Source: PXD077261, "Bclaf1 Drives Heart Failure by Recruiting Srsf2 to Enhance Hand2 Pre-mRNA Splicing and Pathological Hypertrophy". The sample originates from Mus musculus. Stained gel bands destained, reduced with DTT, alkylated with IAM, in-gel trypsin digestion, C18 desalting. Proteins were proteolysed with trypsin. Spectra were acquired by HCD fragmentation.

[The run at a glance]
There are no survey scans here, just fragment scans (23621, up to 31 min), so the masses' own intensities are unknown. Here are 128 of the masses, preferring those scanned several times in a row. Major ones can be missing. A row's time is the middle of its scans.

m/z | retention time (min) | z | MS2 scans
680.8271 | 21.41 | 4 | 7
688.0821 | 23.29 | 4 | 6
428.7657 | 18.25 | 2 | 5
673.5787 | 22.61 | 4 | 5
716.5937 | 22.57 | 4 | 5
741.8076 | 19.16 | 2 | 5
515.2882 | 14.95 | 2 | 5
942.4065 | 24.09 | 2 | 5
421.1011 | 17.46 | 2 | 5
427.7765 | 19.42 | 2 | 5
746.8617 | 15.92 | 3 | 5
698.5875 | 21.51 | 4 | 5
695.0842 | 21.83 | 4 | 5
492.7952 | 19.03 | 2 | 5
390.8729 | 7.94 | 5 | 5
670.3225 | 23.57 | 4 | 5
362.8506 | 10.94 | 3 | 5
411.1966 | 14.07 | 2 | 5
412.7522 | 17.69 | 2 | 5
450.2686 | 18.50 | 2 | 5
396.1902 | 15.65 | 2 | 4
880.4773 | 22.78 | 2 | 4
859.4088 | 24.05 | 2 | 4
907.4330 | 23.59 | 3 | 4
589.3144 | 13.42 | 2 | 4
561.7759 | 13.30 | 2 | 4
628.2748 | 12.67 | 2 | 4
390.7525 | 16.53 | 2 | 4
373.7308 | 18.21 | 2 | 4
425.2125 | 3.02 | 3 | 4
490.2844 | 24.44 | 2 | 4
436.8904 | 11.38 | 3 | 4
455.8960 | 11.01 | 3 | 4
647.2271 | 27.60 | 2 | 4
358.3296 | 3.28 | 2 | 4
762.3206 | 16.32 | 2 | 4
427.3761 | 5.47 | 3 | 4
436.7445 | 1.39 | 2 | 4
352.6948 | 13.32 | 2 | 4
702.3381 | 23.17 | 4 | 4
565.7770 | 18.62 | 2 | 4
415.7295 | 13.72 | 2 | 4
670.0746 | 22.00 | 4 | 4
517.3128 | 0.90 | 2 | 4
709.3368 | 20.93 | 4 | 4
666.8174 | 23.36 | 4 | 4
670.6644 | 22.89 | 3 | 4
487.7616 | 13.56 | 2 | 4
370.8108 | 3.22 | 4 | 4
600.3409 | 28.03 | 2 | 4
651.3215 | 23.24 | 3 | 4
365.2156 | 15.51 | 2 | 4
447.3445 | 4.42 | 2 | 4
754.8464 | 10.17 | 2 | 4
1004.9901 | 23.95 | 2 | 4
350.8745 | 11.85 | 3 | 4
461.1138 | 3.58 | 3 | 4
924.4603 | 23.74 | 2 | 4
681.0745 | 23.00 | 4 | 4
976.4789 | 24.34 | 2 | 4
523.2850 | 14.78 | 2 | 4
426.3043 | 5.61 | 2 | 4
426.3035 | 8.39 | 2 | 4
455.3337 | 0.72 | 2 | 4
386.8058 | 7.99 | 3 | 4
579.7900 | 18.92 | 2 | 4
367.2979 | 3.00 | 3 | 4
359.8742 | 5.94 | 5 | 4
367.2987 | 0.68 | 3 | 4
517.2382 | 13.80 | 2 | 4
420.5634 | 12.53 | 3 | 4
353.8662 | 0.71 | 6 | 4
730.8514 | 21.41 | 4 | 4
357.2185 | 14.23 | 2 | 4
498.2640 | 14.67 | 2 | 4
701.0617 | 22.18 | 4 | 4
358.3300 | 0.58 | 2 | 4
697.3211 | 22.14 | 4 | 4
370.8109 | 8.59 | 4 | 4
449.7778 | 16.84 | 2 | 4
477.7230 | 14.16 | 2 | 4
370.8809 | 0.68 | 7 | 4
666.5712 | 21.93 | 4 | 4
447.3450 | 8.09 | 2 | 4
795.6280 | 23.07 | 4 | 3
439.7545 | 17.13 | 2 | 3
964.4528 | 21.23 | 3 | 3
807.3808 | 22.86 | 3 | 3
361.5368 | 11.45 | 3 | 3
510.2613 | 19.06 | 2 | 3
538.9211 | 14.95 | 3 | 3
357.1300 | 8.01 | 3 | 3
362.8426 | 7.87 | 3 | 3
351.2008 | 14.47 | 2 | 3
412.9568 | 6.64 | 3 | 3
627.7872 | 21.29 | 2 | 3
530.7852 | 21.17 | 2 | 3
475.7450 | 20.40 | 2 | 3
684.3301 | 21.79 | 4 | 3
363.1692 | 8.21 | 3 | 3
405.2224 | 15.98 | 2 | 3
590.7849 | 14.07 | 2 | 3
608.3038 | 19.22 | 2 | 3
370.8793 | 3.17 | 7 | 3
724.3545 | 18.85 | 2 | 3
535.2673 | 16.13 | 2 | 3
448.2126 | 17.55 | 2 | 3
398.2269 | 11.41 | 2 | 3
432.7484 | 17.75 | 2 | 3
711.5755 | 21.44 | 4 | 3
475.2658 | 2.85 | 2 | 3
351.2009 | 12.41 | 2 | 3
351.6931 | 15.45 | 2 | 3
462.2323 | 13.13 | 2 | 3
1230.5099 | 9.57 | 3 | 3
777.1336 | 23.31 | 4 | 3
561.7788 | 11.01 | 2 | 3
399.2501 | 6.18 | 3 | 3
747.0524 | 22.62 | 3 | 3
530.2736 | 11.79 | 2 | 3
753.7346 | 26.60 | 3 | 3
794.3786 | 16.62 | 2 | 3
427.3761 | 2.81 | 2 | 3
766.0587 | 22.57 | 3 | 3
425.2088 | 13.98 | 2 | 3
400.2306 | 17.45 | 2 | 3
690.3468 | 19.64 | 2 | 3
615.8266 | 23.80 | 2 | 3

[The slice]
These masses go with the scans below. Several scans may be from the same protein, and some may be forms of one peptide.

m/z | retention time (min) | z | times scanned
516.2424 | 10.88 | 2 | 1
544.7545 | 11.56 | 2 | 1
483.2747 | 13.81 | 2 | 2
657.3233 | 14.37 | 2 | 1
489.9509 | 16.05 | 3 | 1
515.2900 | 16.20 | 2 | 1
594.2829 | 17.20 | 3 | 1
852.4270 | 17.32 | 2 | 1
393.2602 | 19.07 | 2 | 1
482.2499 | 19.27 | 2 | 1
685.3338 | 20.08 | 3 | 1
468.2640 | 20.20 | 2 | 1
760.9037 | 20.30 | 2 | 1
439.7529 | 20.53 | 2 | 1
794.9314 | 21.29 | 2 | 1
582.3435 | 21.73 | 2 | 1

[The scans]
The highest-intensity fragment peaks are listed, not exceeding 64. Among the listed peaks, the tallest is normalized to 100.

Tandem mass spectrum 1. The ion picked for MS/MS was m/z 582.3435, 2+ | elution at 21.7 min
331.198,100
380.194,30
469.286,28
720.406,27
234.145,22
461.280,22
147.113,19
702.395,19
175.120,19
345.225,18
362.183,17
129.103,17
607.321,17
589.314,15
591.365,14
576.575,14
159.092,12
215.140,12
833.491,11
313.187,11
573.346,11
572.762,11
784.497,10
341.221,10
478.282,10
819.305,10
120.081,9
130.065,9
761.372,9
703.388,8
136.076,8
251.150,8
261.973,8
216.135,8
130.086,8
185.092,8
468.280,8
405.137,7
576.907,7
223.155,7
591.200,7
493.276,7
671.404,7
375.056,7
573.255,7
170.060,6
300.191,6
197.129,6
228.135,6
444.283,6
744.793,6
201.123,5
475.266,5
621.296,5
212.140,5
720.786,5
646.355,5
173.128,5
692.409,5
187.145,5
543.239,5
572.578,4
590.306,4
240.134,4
Sequence: ELHINLIPSK
Confidence in the match: 0.99
Competing matches: none close
What each peak is:
147.11  y1
234.15  y2
331.20  y3
444.28  y4
671.40  y6
784.50  y7
461.28  y8++
380.19  b3
493.28  b4
607.32  b5
720.41  b6
833.49  b7
129.10  y1-H2O
130.09  y1-NH3
216.14  y2-H2O
313.19  y3-H2O
362.18  b3-H2O
475.27  b4-H2O
589.31  b5-H2O
702.40  b6-H2O
215.14  a2
692.41  a6
185.09  internal PS
223.16  internal LH-CO
228.14  internal IN
251.15  internal LH
341.22  internal INL

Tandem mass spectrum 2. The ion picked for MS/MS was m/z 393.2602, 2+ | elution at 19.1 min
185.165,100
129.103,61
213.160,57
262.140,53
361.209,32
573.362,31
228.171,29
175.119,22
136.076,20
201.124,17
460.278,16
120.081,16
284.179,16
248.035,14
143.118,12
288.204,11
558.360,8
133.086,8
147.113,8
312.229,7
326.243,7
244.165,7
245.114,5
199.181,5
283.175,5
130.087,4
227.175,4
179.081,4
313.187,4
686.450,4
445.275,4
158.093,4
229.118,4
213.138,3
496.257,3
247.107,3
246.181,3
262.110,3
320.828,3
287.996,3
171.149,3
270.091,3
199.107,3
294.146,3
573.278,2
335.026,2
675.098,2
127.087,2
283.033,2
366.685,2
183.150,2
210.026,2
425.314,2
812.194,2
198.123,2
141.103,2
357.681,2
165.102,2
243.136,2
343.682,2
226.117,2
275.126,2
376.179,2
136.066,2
Sequence: VIIVVKD
Confidence in the match: 0.95
Competing matches: none close
What each peak is:
262.14  y2
361.21  y3
460.28  y4
573.36  y5
686.45  y6
213.16  b2
326.24  b3
425.31  b4
245.11  y2-NH3
185.17  a2
199.18  internal II-CO
227.18  internal II
228.17  internal VK
312.23  internal IVV

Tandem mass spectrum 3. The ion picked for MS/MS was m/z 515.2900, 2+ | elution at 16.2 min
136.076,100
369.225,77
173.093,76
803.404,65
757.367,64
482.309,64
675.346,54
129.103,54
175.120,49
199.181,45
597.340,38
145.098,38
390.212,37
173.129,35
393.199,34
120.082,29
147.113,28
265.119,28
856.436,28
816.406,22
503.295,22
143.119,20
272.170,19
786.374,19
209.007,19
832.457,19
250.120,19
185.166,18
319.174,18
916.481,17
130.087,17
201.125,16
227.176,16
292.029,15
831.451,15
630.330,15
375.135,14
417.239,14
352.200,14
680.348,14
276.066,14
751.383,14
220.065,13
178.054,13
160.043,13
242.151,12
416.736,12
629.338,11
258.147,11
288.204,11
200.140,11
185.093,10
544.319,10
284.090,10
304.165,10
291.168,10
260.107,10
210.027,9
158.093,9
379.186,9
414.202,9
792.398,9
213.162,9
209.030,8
Sequence: ILQD(cam)IASGR
Confidence in the match: 0.90
Competing matches: none close
What each peak is:
175.12  y1
319.17  y3
390.21  y4
503.30  y5
675.35  y6
803.40  y7
916.48  y8
227.18  b2
158.09  y1-NH3
786.37  y7-NH3
393.20  y7-H2O++
199.18  a2
414.20  internal LQD(cam)

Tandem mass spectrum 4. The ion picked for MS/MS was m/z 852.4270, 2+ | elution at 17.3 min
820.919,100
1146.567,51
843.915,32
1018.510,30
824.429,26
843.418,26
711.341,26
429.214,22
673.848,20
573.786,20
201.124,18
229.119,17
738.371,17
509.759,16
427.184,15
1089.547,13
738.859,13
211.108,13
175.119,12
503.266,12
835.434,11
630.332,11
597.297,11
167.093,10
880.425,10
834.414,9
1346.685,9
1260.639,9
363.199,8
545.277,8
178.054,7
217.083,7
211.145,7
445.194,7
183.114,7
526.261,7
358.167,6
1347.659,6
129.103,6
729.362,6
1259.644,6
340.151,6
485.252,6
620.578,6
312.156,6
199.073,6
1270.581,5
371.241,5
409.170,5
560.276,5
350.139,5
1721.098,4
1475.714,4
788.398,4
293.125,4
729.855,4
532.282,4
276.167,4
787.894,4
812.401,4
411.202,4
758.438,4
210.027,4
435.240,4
Sequence: EVESIGAH(cam)LNAYSTR
Confidence in the match: 0.90
Competing matches: none close
What each peak is:
175.12  y1
276.17  y2
363.20  y3
526.26  y4
597.30  y5
711.34  y6
824.43  y7
1018.51  y8
509.76  y8++
1089.55  y9
545.28  y9++
1146.57  y10
573.79  y10++
1259.64  y11
630.33  y11++
1346.69  y12
673.85  y12++
1475.71  y13
738.37  y13++
787.89  y14++
229.12  b2
445.19  b4
880.43  b8
729.36  y13-H2O++
729.86  y13-NH3++
211.11  b2-H2O
340.15  b3-H2O
427.18  b4-H2O
201.12  a2
843.42  precursor-H2O++
843.92  precursor-NH3++
199.07  internal ES-H2O
217.08  internal ES
788.40  y14++ iso1
1260.64  y11 iso1

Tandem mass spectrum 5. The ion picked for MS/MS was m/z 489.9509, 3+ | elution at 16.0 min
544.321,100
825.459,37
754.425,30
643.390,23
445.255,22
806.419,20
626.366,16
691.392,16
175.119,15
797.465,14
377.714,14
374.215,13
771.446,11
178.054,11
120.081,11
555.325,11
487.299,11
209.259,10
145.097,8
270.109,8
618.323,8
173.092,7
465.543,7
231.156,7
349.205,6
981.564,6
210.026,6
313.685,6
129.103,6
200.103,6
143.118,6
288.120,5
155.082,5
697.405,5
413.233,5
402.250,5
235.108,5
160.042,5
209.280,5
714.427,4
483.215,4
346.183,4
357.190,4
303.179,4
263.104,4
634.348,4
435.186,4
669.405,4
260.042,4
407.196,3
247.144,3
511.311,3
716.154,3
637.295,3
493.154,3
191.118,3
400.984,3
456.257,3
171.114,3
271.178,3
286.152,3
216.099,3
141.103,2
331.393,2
Sequence: TRPTVAAGAVGLAQR
Confidence in the match: 0.99
Competing matches: none close
What each peak is:
175.12  y1
303.18  y2
374.22  y3
487.30  y4
544.32  y5
643.39  y6
714.43  y7
771.45  y8
456.26  b4
555.33  b5
626.37  b6
313.69  b6++
697.41  b7
349.21  b7++
754.43  b8
377.71  b8++
825.46  b9
413.23  b9++
286.15  y2-NH3
357.19  y3-NH3
669.41  a7
797.47  a9
143.12  internal VA-CO
171.11  internal VA
200.10  internal AQ

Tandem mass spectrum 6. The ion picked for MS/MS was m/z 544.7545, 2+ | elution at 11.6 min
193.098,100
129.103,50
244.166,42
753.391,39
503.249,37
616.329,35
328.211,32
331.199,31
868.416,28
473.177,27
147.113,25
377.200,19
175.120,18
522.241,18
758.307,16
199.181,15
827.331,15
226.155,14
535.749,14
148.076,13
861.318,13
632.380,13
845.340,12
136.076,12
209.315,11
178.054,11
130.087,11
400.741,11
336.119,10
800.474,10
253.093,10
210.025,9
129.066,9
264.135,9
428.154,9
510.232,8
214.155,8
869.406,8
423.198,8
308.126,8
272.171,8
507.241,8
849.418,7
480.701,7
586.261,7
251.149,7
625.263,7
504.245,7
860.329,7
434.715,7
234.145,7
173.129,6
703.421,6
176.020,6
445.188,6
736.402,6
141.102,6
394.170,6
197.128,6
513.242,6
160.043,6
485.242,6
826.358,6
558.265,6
Sequence: (cam)-YDHLGDSPK
Confidence in the match: 0.85
Competing matches: anything else (prob. 0.15)
What each peak is:
147.11  y1
244.17  y2
331.20  y3
503.25  y5
616.33  y6
753.39  y7
377.20  y7++
868.42  y8
434.72  y8++
336.12  b2
473.18  b3
586.26  b4
758.31  b6
845.34  b7
129.10  y1-H2O
130.09  y1-NH3
226.16  y2-H2O
485.24  y5-H2O
625.26  b5-H2O
827.33  b7-H2O
193.10  a1
308.13  a2
445.19  a3
558.27  a4
535.75  precursor-H2O++
251.15  internal HL
253.09  internal DH
423.20  internal DHLG
136.08  immonium Y

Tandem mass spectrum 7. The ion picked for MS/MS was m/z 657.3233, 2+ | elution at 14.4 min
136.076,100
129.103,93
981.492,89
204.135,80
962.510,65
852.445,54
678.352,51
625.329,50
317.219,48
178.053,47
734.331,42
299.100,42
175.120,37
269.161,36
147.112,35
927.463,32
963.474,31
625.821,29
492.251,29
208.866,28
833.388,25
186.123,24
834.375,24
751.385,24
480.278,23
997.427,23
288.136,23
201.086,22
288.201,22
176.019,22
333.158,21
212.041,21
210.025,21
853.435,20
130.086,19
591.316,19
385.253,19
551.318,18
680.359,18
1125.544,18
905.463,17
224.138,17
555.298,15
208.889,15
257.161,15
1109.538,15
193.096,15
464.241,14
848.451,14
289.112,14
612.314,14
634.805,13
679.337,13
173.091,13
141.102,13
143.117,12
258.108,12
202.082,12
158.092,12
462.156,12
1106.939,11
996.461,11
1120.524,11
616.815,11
Sequence: (cam)-M(ox)KETAEAYLGK
Confidence in the match: 0.80
Competing matches: M(ox)K(cam)ETAEAYLGK (prob. 0.05)
What each peak is (first sequence):
147.11  y1
204.14  y2
317.22  y3
480.28  y4
551.32  y5
680.36  y6
751.39  y7
852.45  y8
981.49  y9
555.30  y10++
333.16  b2
834.38  b7
997.43  b8
129.10  y1-H2O
130.09  y1-NH3
186.12  y2-H2O
963.47  y9-H2O
269.16  b2-CH4SO
136.08  immonium Y

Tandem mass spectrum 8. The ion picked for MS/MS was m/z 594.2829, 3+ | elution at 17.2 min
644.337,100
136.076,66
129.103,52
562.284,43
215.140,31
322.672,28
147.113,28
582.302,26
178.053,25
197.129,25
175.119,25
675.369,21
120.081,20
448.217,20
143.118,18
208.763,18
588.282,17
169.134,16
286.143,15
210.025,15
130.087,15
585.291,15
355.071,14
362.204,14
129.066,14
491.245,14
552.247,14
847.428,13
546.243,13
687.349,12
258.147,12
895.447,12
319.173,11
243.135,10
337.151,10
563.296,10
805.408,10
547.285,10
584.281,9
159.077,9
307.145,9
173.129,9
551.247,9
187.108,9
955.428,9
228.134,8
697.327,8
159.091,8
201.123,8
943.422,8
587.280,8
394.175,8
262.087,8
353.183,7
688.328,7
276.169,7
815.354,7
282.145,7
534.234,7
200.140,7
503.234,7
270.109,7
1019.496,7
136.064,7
Sequence: AGLEQGSD(cam)AGYLAESQK
Confidence in the match: 0.40
Competing matches: AGLE(cam)QGSDAGYLAESQK (prob. 0.15); (cam)-AGLEQGSDAGYLAESQK (prob. 0.05); anything else (prob. 0.40)
What each peak is (first sequence):
147.11  y1
362.20  y3
491.25  y4
562.28  y5
675.37  y6
895.45  y8
129.07  b2
815.35  b8
943.42  b10
129.10  y1-H2O
130.09  y1-NH3
258.15  y2-NH3
353.18  b4-H2O
588.28  precursor-H2O+++
136.08  immonium Y

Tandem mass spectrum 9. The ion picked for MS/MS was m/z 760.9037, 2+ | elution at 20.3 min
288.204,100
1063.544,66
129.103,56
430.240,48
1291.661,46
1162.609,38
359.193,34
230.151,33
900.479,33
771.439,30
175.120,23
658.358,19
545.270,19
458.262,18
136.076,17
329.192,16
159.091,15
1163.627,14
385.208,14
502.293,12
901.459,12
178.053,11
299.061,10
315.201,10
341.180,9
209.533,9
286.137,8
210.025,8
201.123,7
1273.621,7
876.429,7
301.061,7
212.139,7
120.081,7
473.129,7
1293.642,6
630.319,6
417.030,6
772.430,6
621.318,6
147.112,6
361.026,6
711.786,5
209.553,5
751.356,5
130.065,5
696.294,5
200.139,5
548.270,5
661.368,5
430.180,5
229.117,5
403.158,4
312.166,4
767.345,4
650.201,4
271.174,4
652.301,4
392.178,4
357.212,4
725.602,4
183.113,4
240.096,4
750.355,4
Sequence: TKEVYELLDTPGR
Confidence in the match: 0.99
Competing matches: none close
What each peak is:
175.12  y1
329.19  y3
430.24  y4
545.27  y5
658.36  y6
771.44  y7
900.48  y8
1063.54  y9
1162.61  y10
1291.66  y11
230.15  b2
359.19  b3
458.26  b4
621.32  b5
312.17  y3-NH3
212.14  b2-H2O
341.18  b3-H2O
201.12  internal EV-CO
229.12  internal EV
357.21  internal KEV
136.08  immonium Y

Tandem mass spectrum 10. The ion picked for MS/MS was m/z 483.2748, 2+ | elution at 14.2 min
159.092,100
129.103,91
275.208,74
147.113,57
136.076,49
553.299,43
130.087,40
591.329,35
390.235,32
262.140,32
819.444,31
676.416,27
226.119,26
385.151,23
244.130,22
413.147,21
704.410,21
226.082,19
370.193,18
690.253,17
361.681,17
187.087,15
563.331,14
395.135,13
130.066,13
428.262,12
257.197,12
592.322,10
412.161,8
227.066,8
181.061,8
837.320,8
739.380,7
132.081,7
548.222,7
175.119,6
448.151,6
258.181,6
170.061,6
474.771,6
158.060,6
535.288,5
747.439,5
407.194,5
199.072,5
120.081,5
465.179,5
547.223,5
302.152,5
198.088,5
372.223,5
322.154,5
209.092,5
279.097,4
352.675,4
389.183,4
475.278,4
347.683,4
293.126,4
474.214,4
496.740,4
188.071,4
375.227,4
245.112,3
Sequence: WLKYLDK
Confidence in the match: 0.95
Competing matches: none close
What each peak is:
147.11  y1
262.14  y2
375.23  y3
390.24  y6++
428.26  b3
591.33  b4
704.41  b5
819.44  b6
129.10  y1-H2O
130.09  y1-NH3
244.13  y2-H2O
245.11  y2-NH3
563.33  a4
676.42  a5
474.77  precursor-NH3++
136.08  immonium Y
159.09  immonium W

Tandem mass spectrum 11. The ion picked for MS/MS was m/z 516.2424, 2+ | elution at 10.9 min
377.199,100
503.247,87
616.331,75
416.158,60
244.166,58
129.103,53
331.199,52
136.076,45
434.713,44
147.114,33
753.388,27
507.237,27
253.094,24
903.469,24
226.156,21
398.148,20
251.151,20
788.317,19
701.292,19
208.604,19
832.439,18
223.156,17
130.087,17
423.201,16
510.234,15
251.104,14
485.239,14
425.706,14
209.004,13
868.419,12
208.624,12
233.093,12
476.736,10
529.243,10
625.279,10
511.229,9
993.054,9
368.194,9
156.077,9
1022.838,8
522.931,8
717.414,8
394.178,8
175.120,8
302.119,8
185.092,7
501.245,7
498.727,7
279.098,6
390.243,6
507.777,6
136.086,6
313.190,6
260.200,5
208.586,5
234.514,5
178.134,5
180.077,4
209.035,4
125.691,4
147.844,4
Against scan 6, the neutral mass is about 57.02 Da lighter. The peaks in common include that scan's y2, y3, y5, y6, y7, y7++, y8 and y8++. Shifted by that mass: scan 6's b2 to 279.10, b3 to 416.16, b4 to 529.24, b6 to 701.29, b7 to 788.32.
Sequence: YDHLGDSPK
Confidence in the match: 0.99
Competing matches: none close
What each peak is:
147.11  y1
244.17  y2
331.20  y3
503.25  y5
616.33  y6
753.39  y7
377.20  y7++
868.42  y8
434.71  y8++
279.10  b2
416.16  b3
529.24  b4
701.29  b6
788.32  b7
129.10  y1-H2O
130.09  y1-NH3
226.16  y2-H2O
313.19  y3-H2O
485.24  y5-H2O
368.19  y7-H2O++
425.71  y8-H2O++
398.15  b3-H2O
511.23  b4-H2O
251.10  a2
501.25  a4
507.24  precursor-H2O++
185.09  internal SP
223.16  internal HL-CO
251.15  internal HL
253.09  internal DH
423.20  internal DHLG
136.08  immonium Y

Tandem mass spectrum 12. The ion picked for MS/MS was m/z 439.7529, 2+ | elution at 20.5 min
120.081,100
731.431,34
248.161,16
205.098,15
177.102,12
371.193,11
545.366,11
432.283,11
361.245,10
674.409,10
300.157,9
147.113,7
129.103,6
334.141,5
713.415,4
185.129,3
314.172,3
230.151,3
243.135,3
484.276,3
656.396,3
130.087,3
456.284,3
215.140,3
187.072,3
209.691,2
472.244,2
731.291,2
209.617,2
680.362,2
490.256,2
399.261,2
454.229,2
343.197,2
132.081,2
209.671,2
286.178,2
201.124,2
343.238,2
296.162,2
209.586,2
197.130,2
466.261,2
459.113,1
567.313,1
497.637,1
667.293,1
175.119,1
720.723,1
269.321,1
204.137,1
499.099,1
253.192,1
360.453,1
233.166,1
Sequence: FGELALTK
Confidence in the match: 0.99
Competing matches: none close
What each peak is:
147.11  y1
248.16  y2
361.25  y3
432.28  y4
545.37  y5
674.41  y6
731.43  y7
205.10  b2
334.14  b3
129.10  y1-H2O
130.09  y1-NH3
230.15  y2-H2O
343.24  y3-H2O
656.40  y6-H2O
713.42  y7-H2O
177.10  a2
185.13  internal LA
187.07  internal GE
197.13  internal LT-H2O
215.14  internal LT
243.14  internal EL
286.18  internal ALT
296.16  internal ELA-H2O
300.16  internal GEL
314.17  internal ELA
371.19  internal GELA
399.26  internal LALT
120.08  immonium F

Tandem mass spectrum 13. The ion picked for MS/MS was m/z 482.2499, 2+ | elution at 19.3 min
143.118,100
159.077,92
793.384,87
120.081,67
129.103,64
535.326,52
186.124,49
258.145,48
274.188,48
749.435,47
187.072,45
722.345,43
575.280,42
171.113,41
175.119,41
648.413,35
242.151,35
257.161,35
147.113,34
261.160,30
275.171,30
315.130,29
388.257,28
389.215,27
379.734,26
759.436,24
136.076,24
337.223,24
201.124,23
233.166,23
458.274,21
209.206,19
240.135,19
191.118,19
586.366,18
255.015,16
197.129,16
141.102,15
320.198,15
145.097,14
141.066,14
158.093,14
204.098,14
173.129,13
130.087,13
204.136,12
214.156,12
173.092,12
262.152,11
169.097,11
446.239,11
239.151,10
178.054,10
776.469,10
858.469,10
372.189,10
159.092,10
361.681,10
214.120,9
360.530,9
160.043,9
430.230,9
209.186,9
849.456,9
Sequence: GIAFE(cam)DVR
Confidence in the match: 0.70
Competing matches: anything else (prob. 0.30)
What each peak is:
175.12  y1
274.19  y2
722.35  y5
361.68  y5++
793.38  y6
171.11  b2
242.15  b3
389.22  b4
575.28  b5
158.09  y1-NH3
257.16  y2-NH3
372.19  y3-NH3
143.12  a2
214.16  a3
120.08  immonium F

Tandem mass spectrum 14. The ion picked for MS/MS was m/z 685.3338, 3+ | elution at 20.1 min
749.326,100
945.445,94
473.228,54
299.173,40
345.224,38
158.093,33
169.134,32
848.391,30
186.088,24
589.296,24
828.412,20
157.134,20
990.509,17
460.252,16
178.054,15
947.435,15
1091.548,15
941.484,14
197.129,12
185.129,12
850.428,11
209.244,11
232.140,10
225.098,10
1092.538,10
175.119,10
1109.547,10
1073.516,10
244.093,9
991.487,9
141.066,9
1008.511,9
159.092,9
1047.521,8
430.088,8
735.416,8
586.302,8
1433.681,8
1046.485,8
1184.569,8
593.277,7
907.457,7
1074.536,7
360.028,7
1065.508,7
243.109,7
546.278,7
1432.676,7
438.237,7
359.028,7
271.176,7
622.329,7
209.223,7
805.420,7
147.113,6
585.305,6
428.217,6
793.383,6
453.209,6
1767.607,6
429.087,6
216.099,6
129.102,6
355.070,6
Sequence: NALVSHLDGTTPVC(cam)EDIGR
Confidence in the match: 0.99
Competing matches: none close
What each peak is:
175.12  y1
232.14  y2
345.22  y3
460.25  y4
589.30  y5
749.33  y6
848.39  y7
945.45  y8
473.23  y8++
1046.49  y9
1432.68  y13
186.09  b2
299.17  b3
622.33  b6
735.42  b7
907.46  b9
1008.51  b10
1109.55  b11
990.51  b10-H2O
991.49  b10-NH3
1091.55  b11-H2O
1092.54  b11-NH3
546.28  b11-H2O++
158.09  a2
271.18  a3
157.13  internal AL-CO
169.13  internal PV-CO
185.13  internal AL
197.13  internal PV
225.10  internal SH
453.21  internal SHLD
1433.68  y13 iso1

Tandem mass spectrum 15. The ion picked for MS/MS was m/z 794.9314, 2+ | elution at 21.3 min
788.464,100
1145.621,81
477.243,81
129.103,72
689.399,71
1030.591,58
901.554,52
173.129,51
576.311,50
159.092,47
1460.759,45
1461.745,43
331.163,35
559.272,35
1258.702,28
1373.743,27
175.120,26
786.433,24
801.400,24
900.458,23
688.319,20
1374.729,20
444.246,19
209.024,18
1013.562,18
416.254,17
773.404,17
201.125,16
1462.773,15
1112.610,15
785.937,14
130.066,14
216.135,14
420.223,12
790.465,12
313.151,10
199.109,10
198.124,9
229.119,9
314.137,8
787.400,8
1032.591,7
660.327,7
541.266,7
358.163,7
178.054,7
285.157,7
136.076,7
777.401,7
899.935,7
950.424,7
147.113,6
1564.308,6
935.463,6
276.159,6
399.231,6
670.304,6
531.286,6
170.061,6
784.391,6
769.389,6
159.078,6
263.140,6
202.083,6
Sequence: KSDIDEIVLVGGSTR
Confidence in the match: 0.99
Competing matches: none close
What each peak is:
175.12  y1
420.22  y4
477.24  y5
576.31  y6
689.40  y7
788.46  y8
901.55  y9
1030.59  y10
1145.62  y11
1258.70  y12
1373.74  y13
1460.76  y14
216.14  b2
331.16  b3
444.25  b4
559.27  b5
688.32  b6
801.40  b7
900.46  b8
1013.56  b9
1112.61  b10
198.12  b2-H2O
199.11  b2-NH3
313.15  b3-H2O
314.14  b3-NH3
541.27  b5-H2O
670.30  b6-H2O
416.25  a4
773.40  a7
785.94  precursor-H2O++
201.13  internal DI-CO
202.08  internal GGS
229.12  internal DI
358.16  internal IDE
786.43  precursor-H2O++ iso1

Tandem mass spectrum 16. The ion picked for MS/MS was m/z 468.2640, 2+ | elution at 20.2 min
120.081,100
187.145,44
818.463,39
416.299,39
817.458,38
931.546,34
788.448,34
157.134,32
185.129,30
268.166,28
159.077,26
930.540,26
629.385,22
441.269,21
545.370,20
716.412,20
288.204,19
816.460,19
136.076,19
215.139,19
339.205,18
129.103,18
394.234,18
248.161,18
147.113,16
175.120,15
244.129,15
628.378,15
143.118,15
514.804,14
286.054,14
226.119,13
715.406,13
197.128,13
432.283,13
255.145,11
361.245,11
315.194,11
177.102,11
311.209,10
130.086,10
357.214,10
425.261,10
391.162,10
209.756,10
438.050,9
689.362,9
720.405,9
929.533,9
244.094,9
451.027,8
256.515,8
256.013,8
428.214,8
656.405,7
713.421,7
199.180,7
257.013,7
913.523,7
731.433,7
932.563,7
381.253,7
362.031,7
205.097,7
Relative to scan 12, the neutral mass is about 57.02 Da heavier. Recurring here: scan 12's b2, y1, y2, y3, y4 and y5. Moved by the same mass: scan 12's b3 to 391.16, y6 to 731.43, y7 to 788.45.
Sequence: FGE(cam)LALTK
Confidence in the match: 0.70
Competing matches: (cam)-FGELALTK (prob. 0.15)
What each peak is (first sequence):
147.11  y1
248.16  y2
361.25  y3
432.28  y4
545.37  y5
731.43  y6
788.45  y7
205.10  b2
391.16  b3
129.10  y1-H2O
130.09  y1-NH3
713.42  y6-H2O
357.21  y6-H2O++
177.10  a2
428.21  internal GE(cam)LA
120.08  immonium F

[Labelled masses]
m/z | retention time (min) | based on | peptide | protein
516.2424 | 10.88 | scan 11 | YDHLGDSPK | Ndufs1
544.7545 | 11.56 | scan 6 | (cam)-YDHLGDSPK | Ndufs1
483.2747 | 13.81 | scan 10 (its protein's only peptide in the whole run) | WLKYLDK | Mrnip (rests on one peptide)
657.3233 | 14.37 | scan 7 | (cam)-M(ox)KETAEAYLGK (site uncertain) | Hspa5
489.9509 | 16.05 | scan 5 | TRPTVAAGAVGLAQR | Acadm
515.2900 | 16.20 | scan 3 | ILQD(cam)IASGR | Ndufs1
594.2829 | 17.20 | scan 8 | AGLEQGSD(cam)AGYLAESQK (only a guess) | Hadha, if the peptide is right
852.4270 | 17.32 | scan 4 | EVESIGAH(cam)LNAYSTR | Uqcrc1
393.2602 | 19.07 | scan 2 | VIIVVKD | Hadha
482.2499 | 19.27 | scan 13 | GIAFE(cam)DVR (uncertain) | Acadm, if the peptide is right
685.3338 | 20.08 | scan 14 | NALVSHLDGTTPVC(cam)EDIGR | Uqcrc1
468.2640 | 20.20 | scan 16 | FGE(cam)LALTK (site uncertain) | Hadha
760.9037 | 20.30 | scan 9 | TKEVYELLDTPGR | Paics
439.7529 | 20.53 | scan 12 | FGELALTK | Hadha
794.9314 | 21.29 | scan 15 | KSDIDEIVLVGGSTR | Hspa5
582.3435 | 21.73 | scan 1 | ELHINLIPSK | Hsp90aa1

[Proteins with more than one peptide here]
- Scans 2, 12 and 16: 2 peptides of Trifunctional enzyme subunit alpha, mitochondrial (Hadha, Q8BMS1). These scans cover residues 327-334 and 535-541 of its 763 residues. Scan 8 may belong here too.
- Scans 3, 6 and 11: 2 peptides of NADH-ubiquinone oxidoreductase 75 kDa subunit, mitochondrial (Ndufs1, Q91VD9). These scans cover residues 442-459 of its 727 residues.
- Scans 4 and 14: 2 peptides of Cytochrome b-c1 complex subunit 1, mitochondrial (Uqcrc1, Q9CZ13). These scans cover residues 112-126 and 397-415 of its 480 residues.
- Scans 7 and 15: 2 peptides of Endoplasmic reticulum chaperone BiP (Hspa5, P20029). These scans cover residues 154-164 and 354-368 of its 655 residues.